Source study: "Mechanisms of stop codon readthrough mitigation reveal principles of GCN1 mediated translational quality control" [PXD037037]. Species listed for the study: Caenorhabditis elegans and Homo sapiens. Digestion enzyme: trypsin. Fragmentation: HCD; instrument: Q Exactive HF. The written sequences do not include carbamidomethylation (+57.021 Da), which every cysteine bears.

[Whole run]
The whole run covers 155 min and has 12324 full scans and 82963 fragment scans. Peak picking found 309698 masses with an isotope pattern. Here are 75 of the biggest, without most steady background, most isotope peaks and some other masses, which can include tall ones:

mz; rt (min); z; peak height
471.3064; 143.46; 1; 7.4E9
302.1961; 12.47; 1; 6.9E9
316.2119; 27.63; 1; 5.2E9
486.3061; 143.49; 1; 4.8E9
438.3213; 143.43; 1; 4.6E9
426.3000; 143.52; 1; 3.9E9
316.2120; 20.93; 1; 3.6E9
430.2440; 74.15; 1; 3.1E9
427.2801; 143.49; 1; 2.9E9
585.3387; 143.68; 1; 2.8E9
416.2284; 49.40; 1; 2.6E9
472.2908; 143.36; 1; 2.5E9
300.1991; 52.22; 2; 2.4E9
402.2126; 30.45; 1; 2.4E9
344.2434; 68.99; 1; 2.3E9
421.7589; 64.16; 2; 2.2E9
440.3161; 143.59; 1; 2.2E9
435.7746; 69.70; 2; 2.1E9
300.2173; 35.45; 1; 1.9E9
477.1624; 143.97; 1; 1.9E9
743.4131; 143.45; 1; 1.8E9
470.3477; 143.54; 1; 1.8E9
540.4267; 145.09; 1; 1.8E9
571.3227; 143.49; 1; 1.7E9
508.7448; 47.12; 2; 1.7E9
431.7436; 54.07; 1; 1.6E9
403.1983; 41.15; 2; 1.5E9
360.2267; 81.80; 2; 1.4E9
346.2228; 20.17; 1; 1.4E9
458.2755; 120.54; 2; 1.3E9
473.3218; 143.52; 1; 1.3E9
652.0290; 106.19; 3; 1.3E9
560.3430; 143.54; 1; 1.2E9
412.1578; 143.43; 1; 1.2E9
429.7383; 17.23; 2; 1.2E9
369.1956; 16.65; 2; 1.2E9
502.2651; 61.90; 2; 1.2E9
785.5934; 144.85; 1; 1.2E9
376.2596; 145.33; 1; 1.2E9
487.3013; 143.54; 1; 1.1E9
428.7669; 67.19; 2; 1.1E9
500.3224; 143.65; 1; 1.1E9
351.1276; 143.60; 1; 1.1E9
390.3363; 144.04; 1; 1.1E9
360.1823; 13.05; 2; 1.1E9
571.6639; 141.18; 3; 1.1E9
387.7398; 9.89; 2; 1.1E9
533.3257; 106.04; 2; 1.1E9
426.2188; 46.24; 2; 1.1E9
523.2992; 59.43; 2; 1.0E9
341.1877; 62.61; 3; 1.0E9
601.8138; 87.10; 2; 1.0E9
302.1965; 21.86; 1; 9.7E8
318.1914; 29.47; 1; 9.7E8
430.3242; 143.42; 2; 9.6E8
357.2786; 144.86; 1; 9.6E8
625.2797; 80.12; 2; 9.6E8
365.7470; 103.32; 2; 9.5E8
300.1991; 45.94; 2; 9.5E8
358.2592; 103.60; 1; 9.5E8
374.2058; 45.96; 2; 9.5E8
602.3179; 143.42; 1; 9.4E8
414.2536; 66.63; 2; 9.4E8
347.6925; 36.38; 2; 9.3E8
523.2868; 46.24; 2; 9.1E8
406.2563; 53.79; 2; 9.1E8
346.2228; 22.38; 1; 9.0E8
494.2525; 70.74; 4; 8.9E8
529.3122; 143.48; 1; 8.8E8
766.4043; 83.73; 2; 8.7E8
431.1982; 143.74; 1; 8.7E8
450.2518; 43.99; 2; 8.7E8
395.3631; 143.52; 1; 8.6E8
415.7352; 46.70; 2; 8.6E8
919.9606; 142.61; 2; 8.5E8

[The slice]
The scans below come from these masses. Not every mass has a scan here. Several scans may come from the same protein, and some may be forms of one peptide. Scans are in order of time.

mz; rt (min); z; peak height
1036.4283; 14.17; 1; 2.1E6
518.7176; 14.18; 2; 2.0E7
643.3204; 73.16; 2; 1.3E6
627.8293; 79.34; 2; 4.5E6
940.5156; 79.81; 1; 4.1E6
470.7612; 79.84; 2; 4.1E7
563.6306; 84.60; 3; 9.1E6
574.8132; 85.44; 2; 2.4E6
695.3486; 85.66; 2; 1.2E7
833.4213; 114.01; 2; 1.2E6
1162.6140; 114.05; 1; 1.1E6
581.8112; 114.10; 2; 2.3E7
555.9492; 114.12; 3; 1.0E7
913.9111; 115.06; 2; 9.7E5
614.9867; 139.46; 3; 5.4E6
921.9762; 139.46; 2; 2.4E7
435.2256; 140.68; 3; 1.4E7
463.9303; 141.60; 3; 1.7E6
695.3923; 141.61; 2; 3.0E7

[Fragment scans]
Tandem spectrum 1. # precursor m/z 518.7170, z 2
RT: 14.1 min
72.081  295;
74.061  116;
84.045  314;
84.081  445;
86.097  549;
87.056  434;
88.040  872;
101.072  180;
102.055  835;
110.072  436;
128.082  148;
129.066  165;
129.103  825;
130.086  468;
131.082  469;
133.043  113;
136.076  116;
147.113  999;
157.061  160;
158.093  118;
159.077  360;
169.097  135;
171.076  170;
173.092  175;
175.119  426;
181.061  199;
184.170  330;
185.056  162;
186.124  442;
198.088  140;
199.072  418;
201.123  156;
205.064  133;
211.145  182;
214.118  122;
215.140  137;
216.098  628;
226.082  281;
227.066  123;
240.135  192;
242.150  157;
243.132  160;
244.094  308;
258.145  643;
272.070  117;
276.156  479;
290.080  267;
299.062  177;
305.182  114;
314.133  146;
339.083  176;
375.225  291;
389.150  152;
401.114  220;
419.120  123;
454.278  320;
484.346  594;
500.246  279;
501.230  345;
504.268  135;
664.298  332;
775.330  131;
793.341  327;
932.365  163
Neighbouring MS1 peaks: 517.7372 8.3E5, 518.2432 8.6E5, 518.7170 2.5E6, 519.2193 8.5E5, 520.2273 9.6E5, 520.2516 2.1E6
Best match: NEECEVEK (0.99)
Ion assignments: 147.113: y1 | 276.156: y2 | 375.225: y3 | 504.268: y4 | 664.298: y5 | 793.341: y6 | 244.094: b2 | 129.103: y1-H2O | 130.086: y1-NH3 | 258.145: y2-H2O | 775.330: y6-H2O | 226.082: b2-H2O | 227.066: b2-NH3 | 87.056: a1 | 216.098: a2 | 389.150: internal-CEV | 72.081: imm(V) | 84.045: imm(E-H2O) | 84.081: imm(K-NH3) | 102.055: imm(E) | 133.043: imm(C(cam))

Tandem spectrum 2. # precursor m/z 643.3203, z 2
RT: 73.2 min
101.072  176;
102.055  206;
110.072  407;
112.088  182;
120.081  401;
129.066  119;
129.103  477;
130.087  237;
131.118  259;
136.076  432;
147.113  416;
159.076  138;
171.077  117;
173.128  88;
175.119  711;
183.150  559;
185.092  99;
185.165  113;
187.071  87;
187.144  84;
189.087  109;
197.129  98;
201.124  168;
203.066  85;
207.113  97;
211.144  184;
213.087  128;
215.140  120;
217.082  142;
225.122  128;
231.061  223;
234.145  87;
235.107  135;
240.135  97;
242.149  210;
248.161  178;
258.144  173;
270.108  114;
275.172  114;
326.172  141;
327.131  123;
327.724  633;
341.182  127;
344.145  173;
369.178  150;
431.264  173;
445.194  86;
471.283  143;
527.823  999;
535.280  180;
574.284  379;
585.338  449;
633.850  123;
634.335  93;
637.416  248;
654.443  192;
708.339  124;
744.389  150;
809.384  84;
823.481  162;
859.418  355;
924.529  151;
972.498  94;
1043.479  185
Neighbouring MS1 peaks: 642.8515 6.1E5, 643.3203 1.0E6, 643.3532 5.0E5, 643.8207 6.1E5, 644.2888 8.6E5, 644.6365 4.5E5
Best match: TDPIN(deam)GLPNDTK (0.99)
Ion assignments: 147.113: y1 | 248.161: y2 | 574.284: y5 | 744.389: y7 | 859.418: y8 | 972.498: y9 | 535.280: y10++ | 217.082: b2 | 129.103: y1-H2O | 130.087: y1-NH3 | 189.087: a2

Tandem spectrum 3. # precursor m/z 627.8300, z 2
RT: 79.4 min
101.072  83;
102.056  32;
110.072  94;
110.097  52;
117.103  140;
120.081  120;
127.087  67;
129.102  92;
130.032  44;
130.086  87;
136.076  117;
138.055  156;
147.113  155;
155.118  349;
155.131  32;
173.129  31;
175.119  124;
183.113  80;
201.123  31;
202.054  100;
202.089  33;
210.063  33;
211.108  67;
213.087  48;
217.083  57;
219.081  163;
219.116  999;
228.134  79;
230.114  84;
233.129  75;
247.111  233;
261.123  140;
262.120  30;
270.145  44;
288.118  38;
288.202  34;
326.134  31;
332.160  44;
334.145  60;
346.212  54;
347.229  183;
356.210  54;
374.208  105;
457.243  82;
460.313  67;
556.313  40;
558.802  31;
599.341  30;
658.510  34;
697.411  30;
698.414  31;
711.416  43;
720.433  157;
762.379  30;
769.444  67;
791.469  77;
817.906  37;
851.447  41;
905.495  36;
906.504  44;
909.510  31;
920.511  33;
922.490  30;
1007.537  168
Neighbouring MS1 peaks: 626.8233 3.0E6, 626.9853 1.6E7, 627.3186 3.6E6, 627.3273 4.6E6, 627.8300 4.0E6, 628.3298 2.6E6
Best match: M(ox)VSEAPYITVK as its M+1 isotope (0.99)
Ion assignments: 147.113: y1 | 347.229: y3 | 460.313: y4 | 720.433: y6 | 791.469: y7 | 920.511: y8 | 1007.537: y9 | 247.111: b2 | 334.145: b3 | 129.102: y1-H2O | 130.086: y1-NH3 | 183.113: b2-CH4SO | 270.145: b3-CH4SO | 219.116: a2 | 173.129: internal-TV-CO | 201.123: internal-TV | 217.083: internal-SE | 233.129: internal-PY-CO | 261.123: internal-PY | 288.118: internal-SEA | 332.160: internal-APY | 374.208: internal-PYI | 102.056: imm(E) | 136.076: imm(Y)

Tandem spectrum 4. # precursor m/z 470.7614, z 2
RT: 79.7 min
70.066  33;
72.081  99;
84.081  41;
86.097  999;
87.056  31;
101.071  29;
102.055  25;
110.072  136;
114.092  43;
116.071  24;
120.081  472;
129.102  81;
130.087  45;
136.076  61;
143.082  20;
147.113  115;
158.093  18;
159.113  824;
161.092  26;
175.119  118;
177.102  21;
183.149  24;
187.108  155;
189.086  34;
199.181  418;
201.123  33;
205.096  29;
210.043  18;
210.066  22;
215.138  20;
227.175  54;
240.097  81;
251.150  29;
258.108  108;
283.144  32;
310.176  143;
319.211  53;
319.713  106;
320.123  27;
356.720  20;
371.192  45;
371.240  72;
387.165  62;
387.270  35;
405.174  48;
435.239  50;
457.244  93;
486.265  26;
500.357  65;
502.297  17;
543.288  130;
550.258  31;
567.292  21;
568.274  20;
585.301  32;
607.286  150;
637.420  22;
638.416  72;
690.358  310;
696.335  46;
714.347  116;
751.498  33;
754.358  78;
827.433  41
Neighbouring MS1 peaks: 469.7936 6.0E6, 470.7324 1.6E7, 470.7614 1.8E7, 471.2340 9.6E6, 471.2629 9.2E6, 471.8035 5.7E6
Best match: LIEQFYK (0.99)
Ion assignments: 147.113: y1 | 310.176: y2 | 457.244: y3 | 585.301: y4 | 714.347: y5 | 827.433: y6 | 227.175: b2 | 129.102: y1-H2O | 130.087: y1-NH3 | 567.292: y4-H2O | 568.274: y4-NH3 | 696.335: y5-H2O | 199.181: a2 | 240.097: internal-EQ-H2O | 258.108: internal-EQ | 371.192: internal-IEQ | 387.165: internal-EQF-H2O | 405.174: internal-EQF | 84.081: imm(K-NH3) | 86.097: imm(L/I) | 101.071: imm(Q) | 102.055: imm(E) | 120.081: imm(F) | 136.076: imm(Y)

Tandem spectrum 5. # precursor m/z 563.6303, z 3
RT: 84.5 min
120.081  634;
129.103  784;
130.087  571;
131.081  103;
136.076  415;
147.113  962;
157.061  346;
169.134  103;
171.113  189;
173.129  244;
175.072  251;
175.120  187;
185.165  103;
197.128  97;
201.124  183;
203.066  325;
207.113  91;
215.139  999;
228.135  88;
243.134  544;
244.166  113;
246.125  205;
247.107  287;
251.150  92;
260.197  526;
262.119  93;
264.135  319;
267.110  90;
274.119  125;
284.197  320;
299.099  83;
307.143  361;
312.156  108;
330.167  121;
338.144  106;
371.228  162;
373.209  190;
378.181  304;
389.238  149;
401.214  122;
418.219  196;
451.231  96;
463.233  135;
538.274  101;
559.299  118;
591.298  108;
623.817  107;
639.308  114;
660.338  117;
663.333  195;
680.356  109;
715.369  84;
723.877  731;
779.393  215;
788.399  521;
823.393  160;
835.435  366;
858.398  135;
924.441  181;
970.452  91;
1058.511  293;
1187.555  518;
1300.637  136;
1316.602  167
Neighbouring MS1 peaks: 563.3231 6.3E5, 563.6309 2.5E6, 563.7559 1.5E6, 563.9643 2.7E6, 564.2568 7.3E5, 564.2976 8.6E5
Best match: IESLEQRELSDELK (0.99)
Ion assignments: 147.113: y1 | 260.197: y2 | 389.238: y3 | 591.298: y5 | 559.299: y9++ | 623.817: y10++ | 680.356: y11++ | 723.877: y12++ | 788.399: y13++ | 243.134: b2 | 330.167: b3 | 1300.637: b11 | 129.103: y1-H2O | 130.087: y1-NH3 | 371.228: y3-H2O | 715.369: y12-NH3++ | 779.393: y13-H2O++ | 312.156: b3-H2O | 215.139: a2

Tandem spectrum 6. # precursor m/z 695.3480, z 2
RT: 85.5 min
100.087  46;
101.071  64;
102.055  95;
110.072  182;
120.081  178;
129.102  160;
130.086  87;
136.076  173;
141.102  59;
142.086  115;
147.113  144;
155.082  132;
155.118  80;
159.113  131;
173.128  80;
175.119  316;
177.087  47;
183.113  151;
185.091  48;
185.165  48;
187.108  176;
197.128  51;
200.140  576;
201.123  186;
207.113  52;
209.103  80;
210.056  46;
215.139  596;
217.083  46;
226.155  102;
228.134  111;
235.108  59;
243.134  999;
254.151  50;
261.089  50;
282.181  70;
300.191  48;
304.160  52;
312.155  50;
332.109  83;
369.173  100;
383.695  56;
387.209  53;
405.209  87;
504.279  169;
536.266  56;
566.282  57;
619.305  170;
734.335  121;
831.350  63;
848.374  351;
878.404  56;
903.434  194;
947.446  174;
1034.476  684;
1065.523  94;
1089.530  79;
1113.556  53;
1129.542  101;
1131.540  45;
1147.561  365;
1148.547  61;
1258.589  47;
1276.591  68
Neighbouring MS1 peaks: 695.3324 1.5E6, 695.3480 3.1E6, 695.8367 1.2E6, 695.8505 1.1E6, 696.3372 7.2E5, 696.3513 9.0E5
Best match: IEISVNDDVTER (0.99)
Ion assignments: 175.119: y1 | 304.160: y2 | 405.209: y3 | 504.279: y4 | 619.305: y5 | 734.335: y6 | 848.374: y7 | 947.446: y8 | 1034.476: y9 | 1147.561: y10 | 1276.591: y11 | 243.134: b2 | 831.350: y7-NH3 | 1129.542: y10-H2O | 1258.589: y11-H2O | 215.139: a2 | 159.113: internal-SV-CO | 173.128: internal-IS-CO | 183.113: internal-IS-H2O | 187.108: internal-SV | 201.123: internal-IS | 282.181: internal-ISV-H2O | 300.191: internal-ISV | 102.055: imm(E)

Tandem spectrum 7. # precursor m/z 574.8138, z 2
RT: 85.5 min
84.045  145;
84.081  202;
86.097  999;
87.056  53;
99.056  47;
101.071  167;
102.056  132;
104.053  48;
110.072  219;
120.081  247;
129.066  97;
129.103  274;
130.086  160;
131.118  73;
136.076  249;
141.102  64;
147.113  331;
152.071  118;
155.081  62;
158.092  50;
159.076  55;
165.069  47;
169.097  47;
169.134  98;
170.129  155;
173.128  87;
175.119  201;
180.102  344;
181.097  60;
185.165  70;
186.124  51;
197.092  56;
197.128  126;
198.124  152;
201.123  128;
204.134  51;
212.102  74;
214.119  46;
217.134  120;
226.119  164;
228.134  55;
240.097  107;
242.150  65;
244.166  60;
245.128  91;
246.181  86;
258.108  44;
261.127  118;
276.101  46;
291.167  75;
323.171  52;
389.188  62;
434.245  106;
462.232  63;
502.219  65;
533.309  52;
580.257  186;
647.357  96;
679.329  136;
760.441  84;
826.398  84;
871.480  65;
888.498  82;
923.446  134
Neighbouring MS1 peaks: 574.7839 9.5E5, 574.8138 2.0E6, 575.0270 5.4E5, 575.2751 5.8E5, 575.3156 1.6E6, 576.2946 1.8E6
Best match: IM(ox)QINVGMVK (0.99)
Ion assignments: 147.113: y1 | 246.181: y2 | 434.245: y4 | 533.309: y5 | 647.357: y6 | 760.441: y7 | 888.498: y8 | 261.127: b2 | 389.188: b3 | 129.103: y1-H2O | 130.086: y1-NH3 | 871.480: y8-NH3 | 197.128: b2-CH4SO | 84.045: imm(Q-NH3) | 84.081: imm(K-NH3) | 86.097: imm(L/I) | 87.056: imm(N) | 101.071: imm(Q) | 104.053: imm(M)

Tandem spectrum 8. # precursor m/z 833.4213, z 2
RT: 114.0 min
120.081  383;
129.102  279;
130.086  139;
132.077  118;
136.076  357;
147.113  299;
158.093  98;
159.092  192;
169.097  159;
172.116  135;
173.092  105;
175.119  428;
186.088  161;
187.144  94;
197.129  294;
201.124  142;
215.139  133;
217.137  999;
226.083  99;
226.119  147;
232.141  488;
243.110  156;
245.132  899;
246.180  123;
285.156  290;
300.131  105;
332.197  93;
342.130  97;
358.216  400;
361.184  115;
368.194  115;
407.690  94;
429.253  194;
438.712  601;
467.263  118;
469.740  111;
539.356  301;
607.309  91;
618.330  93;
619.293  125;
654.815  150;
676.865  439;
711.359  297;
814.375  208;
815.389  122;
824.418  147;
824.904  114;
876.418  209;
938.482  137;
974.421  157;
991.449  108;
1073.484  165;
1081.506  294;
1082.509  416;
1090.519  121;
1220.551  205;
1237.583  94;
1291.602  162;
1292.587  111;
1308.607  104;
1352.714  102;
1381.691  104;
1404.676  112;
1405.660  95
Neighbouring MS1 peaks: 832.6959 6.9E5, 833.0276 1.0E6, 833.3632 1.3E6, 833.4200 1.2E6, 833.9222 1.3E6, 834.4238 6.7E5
Best match: MILAFVDEETREGR (0.99)
Ion assignments: 175.119: y1 | 232.141: y2 | 361.184: y3 | 618.330: y5 | 876.418: y7 | 438.712: y7++ | 991.449: y8 | 1090.519: y9 | 1237.583: y10 | 619.293: y10++ | 654.815: y11++ | 711.359: y12++ | 245.132: b2 | 358.216: b3 | 429.253: b4 | 158.093: y1-NH3 | 974.421: y8-NH3 | 1073.484: y9-NH3 | 1220.551: y10-NH3 | 1291.602: y11-NH3 | 1404.676: y12-NH3 | 217.137: a2 | 824.418: p-H2O++ | 824.904: p-NH3++ | 332.197: internal-LAF | 120.081: imm(F)

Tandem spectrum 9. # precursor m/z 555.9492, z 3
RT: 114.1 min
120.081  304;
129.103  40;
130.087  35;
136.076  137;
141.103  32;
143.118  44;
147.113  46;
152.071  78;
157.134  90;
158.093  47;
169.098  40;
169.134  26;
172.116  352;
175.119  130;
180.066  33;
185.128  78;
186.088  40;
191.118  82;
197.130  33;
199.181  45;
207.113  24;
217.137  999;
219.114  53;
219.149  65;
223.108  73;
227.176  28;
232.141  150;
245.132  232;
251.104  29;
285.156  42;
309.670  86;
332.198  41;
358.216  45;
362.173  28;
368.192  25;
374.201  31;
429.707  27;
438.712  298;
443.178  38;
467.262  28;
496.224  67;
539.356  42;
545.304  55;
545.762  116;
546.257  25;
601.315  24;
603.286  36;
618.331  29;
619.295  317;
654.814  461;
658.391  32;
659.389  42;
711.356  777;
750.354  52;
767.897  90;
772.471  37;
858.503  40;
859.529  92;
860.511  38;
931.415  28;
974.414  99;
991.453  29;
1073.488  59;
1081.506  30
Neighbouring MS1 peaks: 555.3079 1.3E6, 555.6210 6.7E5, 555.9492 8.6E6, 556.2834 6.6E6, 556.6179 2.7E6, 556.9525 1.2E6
Same neutral mass as scan 8, in a different charge state and at about the same time. Recurring here: scan 8's y1, y2, y5, y7++, y8, y10++, y11++ and y12++.
Best match: MILAFVDEETREGR (0.99)
Ion assignments: 175.119: y1 | 232.141: y2 | 618.331: y5 | 309.670: y5++ | 438.712: y7++ | 991.453: y8 | 496.224: y8++ | 545.762: y9++ | 619.295: y10++ | 654.814: y11++ | 711.356: y12++ | 767.897: y13++ | 245.132: b2 | 358.216: b3 | 158.093: y1-NH3 | 429.707: y7-H2O++ | 974.414: y8-NH3 | 1073.488: y9-NH3 | 217.137: a2 | 157.134: internal-LA-CO | 185.128: internal-LA | 191.118: internal-AF-CO | 199.181: internal-IL-CO | 219.114: internal-AF | 227.176: internal-IL | 332.198: internal-LAF | 362.173: internal-FVD | 120.081: imm(F)
Likely co-fragmented peptide: NAVVTVPAYFNDAQR (3+, m/z 555.62): 186.088: b2 | 285.156: b3 | 603.286: y5 | 750.354: y6 | 1081.506: y9

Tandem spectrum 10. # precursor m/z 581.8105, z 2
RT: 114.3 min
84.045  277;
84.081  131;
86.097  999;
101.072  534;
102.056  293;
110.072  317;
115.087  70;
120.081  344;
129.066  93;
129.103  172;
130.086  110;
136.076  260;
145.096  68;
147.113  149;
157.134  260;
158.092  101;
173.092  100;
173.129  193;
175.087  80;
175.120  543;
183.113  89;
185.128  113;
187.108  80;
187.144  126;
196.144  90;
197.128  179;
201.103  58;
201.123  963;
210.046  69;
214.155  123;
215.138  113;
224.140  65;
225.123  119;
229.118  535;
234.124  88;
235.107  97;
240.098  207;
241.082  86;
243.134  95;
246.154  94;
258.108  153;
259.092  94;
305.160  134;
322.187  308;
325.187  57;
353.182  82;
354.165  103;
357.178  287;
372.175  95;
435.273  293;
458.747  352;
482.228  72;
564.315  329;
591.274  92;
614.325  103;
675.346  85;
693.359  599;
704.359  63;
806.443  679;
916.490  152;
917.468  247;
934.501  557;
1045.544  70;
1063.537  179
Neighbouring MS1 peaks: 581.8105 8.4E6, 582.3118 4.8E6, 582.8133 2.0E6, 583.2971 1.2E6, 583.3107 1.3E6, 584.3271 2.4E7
Best match: VEQLEEIFR (0.99)
Ion assignments: 175.120: y1 | 322.187: y2 | 435.273: y3 | 564.315: y4 | 693.359: y5 | 806.443: y6 | 934.501: y7 | 1063.537: y8 | 229.118: b2 | 357.178: b3 | 158.092: y1-NH3 | 305.160: y2-NH3 | 675.346: y5-H2O | 916.490: y7-H2O | 917.468: y7-NH3 | 458.747: y7-H2O++ | 201.123: a2 | 215.138: internal-LE-CO | 225.123: internal-LE-H2O | 240.098: internal-EQ-H2O | 241.082: internal-EE-H2O | 243.134: internal-LE | 258.108: internal-EQ | 259.092: internal-EE | 354.165: internal-LEE-H2O | 372.175: internal-LEE | 84.045: imm(E-H2O) | 86.097: imm(L/I) | 101.072: imm(Q) | 102.056: imm(E) | 120.081: imm(F)

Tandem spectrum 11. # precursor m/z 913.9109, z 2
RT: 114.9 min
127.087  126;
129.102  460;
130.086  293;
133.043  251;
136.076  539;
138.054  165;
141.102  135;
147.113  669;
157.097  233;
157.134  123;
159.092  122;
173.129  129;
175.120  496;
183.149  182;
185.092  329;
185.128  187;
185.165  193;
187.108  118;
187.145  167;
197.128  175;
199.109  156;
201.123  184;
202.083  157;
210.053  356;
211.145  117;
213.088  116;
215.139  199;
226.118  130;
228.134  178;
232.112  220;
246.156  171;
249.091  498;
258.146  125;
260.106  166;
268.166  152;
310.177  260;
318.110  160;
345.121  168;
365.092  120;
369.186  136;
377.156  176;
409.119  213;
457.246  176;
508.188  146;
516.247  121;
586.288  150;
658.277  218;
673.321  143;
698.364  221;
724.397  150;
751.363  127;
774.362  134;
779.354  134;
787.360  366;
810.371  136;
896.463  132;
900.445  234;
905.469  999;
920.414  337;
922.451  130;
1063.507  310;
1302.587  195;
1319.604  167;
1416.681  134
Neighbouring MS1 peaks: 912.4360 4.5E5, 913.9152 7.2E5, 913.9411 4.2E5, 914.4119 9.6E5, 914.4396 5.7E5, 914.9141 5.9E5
Best match: M(ox)TCVQQYINSEFYK (0.99)
Ion assignments: 147.113: y1 | 310.177: y2 | 457.246: y3 | 586.288: y4 | 673.321: y5 | 787.360: y6 | 900.445: y7 | 1063.507: y8 | 1319.604: y10 | 249.091: b2 | 409.119: b3 | 508.188: b4 | 129.102: y1-H2O | 130.086: y1-NH3 | 1302.587: y10-NH3 | 185.092: b2-CH4SO | 345.121: b3-CH4SO | 133.043: imm(C(cam)) | 136.076: imm(Y)

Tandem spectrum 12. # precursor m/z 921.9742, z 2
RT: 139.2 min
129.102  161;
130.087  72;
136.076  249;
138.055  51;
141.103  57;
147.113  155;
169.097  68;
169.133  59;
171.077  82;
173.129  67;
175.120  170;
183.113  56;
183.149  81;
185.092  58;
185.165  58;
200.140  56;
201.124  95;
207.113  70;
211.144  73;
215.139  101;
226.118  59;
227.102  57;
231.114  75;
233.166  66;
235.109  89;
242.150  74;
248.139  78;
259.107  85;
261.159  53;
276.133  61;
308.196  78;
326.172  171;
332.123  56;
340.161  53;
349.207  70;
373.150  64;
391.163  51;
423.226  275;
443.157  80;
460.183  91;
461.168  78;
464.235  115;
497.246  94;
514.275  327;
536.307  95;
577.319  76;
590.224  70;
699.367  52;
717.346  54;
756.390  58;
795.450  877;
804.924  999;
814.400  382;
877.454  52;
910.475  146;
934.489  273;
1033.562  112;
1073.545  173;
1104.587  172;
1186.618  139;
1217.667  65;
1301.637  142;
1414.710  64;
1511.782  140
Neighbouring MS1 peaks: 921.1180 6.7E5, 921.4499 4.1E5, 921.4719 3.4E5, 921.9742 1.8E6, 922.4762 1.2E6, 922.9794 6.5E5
Best match: YAPPLDLYDPALPQNR (0.99)
Ion assignments: 175.120: y1 | 514.275: y4 | 795.450: y7 | 910.475: y8 | 1073.545: y9 | 1186.618: y10 | 1301.637: y11 | 1414.710: y12 | 1511.782: y13 | 756.390: y13++ | 804.924: y14++ | 235.109: b2 | 497.246: y4-NH3 | 699.367: y12-NH3++ | 207.113: a2 | 141.103: internal-AP-CO | 169.097: internal-AP | 183.149: internal-PL-CO | 211.144: internal-PL | 226.118: internal-PQ | 308.196: internal-PPL | 326.172: internal-PLD | 340.161: internal-PQN | 423.226: internal-PPLD | 536.307: internal-PPLDL | 717.346: internal-PLDLYD | 136.076: imm(Y)

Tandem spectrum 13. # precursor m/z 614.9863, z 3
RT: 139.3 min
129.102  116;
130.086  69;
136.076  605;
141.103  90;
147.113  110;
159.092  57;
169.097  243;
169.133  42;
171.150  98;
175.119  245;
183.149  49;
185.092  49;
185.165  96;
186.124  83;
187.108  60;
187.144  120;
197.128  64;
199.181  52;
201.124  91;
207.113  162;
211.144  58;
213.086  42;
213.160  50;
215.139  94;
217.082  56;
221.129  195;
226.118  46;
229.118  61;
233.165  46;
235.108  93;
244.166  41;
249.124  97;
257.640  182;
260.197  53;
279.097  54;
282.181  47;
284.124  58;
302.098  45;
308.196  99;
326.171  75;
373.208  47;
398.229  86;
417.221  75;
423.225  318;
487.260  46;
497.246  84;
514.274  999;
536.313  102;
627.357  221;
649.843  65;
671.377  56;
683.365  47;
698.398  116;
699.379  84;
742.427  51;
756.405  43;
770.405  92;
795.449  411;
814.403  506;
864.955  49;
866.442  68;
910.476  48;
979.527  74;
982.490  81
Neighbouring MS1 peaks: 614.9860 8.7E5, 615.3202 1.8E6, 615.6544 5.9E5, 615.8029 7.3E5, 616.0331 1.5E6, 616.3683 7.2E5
The same neutral mass as scan 12, in a different charge state and at about the same time. The peaks in common include that scan's b2, y1, y4, y7, y8 and y13++.
Best match: YAPPLDLYDPALPQNR (0.99)
Ion assignments: 175.119: y1 | 417.221: y3 | 514.274: y4 | 257.640: y4++ | 627.357: y5 | 698.398: y6 | 795.449: y7 | 398.229: y7++ | 910.476: y8 | 756.405: y13++ | 235.108: b2 | 770.405: b7 | 497.246: y4-NH3 | 249.124: y4-NH3++ | 207.113: a2 | 141.103: internal-AP-CO | 169.097: internal-AP | 183.149: internal-PL-CO | 185.092: internal-DP-CO | 201.124: internal-LD-CO | 211.144: internal-PL | 213.086: internal-DP | 226.118: internal-PQ | 229.118: internal-LD | 279.097: internal-YD | 282.181: internal-PAL | 284.124: internal-DPA | 308.196: internal-PPL | 326.171: internal-PLD | 423.225: internal-PPLD | 136.076: imm(Y)

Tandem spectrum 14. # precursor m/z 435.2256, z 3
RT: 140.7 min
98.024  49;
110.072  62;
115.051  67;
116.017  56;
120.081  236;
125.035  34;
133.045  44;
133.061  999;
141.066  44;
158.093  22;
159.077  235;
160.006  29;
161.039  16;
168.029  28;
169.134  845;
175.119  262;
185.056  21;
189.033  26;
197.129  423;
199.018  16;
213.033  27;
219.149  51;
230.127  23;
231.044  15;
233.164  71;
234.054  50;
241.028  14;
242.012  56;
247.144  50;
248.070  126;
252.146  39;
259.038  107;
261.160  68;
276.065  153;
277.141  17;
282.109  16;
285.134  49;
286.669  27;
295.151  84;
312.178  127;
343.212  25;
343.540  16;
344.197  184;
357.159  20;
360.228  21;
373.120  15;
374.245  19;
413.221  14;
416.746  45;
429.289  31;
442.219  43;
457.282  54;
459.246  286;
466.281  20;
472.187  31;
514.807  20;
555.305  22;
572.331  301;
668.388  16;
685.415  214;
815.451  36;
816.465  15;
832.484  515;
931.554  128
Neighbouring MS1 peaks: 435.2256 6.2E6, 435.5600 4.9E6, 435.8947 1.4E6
Best match: DCPVFLLFHR (0.99)
Ion assignments: 175.119: y1 | 312.178: y2 | 459.246: y3 | 230.127: y3++ | 572.331: y4 | 286.669: y4++ | 685.415: y5 | 343.212: y5++ | 832.484: y6 | 416.746: y6++ | 931.554: y7 | 466.281: y7++ | 514.807: y8++ | 343.540: y8+++ | 276.065: b2 | 373.120: b3 | 472.187: b4 | 158.093: y1-NH3 | 295.151: y2-NH3 | 442.219: y3-NH3 | 555.305: y4-NH3 | 668.388: y5-NH3 | 815.451: y6-NH3 | 248.070: a2 | 169.134: internal-PV-CO | 197.129: internal-PV | 219.149: internal-VF-CO | 233.164: internal-FL-CO | 247.144: internal-VF | 261.160: internal-FL | 285.134: internal-FH | 344.197: internal-PVF | 357.159: internal-CPV | 360.228: internal-VFL | 374.245: internal-FLL | 457.282: internal-PVFL | 110.072: imm(H) | 120.081: imm(F) | 133.045: imm(C(cam))

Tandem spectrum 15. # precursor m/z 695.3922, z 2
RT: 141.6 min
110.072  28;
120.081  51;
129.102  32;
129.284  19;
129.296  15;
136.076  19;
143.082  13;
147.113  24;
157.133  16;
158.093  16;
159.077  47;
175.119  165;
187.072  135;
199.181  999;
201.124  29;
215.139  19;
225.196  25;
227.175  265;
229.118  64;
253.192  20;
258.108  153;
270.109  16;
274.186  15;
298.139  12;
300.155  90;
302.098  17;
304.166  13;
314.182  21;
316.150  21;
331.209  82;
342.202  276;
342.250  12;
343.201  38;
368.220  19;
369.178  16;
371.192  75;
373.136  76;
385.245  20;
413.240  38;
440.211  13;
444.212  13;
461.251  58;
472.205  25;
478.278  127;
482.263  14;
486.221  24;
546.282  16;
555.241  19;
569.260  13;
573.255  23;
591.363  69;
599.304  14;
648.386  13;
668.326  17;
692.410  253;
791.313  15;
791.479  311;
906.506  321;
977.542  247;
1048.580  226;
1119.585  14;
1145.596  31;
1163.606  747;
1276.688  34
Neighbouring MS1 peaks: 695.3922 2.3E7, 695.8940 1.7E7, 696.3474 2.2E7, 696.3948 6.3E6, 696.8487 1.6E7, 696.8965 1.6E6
Best match: LIDAADVTIFGVR (0.99)
Ion assignments: 175.119: y1 | 274.186: y2 | 331.209: y3 | 478.278: y4 | 591.363: y5 | 692.410: y6 | 791.479: y7 | 906.506: y8 | 977.542: y9 | 1048.580: y10 | 1163.606: y11 | 1276.688: y12 | 227.175: b2 | 342.202: b3 | 413.240: b4 | 599.304: b6 | 158.093: y1-NH3 | 314.182: y3-NH3 | 461.251: y4-NH3 | 1145.596: y11-H2O | 199.181: a2 | 385.245: a4 | 143.082: internal-AA | 159.077: internal-DA-CO | 187.072: internal-DA | 201.124: internal-VT | 215.139: internal-TI | 229.118: internal-ID | 258.108: internal-DAA | 298.139: internal-DVT-H2O | 300.155: internal-IDA | 304.166: internal-FGV | 316.150: internal-DVT | 371.192: internal-IDAA | 373.136: internal-DAAD | 120.081: imm(F)

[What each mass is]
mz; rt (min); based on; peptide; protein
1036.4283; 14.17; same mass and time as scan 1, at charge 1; NEECEVEK; vit-4
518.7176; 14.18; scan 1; NEECEVEK; vit-4
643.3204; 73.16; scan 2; TDPIN(deam)GLPNDTK; mca-2
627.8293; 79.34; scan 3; M(ox)VSEAPYITVK as its M+1 isotope; scav-3
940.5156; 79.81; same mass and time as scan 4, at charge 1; LIEQFYK; vit-4
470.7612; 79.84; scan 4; LIEQFYK; vit-4
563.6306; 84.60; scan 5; IESLEQRELSDELK; vit-4
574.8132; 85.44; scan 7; IM(ox)QINVGMVK; scav-3
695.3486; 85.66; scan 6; IEISVNDDVTER; Thioredoxin domain-containing protein (P91194)
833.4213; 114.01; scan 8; MILAFVDEETREGR; csq-1
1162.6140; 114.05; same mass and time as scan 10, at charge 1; VEQLEEIFR; vit-4
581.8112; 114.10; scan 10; VEQLEEIFR; vit-4
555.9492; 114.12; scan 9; MILAFVDEETREGR; csq-1
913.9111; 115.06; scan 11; M(ox)TCVQQYINSEFYK; mca-2
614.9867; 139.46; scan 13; YAPPLDLYDPALPQNR; scav-3
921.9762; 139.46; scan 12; YAPPLDLYDPALPQNR; scav-3
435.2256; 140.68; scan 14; DCPVFLLFHR; Thioredoxin domain-containing protein (P91194)
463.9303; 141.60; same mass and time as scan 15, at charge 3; LIDAADVTIFGVR; scav-3
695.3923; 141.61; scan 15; LIDAADVTIFGVR; scav-3

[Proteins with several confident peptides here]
- Scans 1, 4, 5 and 10: 4 peptides of Vitellogenin-4 (vit-4, P18947). These scans cover residues 91-104, 305-311, 330-338 and 1471-1478 of its 1603 residues.
- Scans 2 and 11: 2 peptides of Calcium-transporting ATPase (mca-2, O76833). These scans cover residues 45-56 and 434-447 of its 1158 residues.
- Scans 3, 7, 12, 13 and 15: 4 peptides of Sensory neuron membrane protein 2 (scav-3, Q9XTT3). These scans cover residues 157-169, 180-190, 324-339 and 427-436 of its 534 residues.
- Scans 6 and 14: 2 peptides of Thioredoxin domain-containing protein (CELE_D2092.4, P91194). These scans cover residues 244-255 and 262-271 of its 363 residues.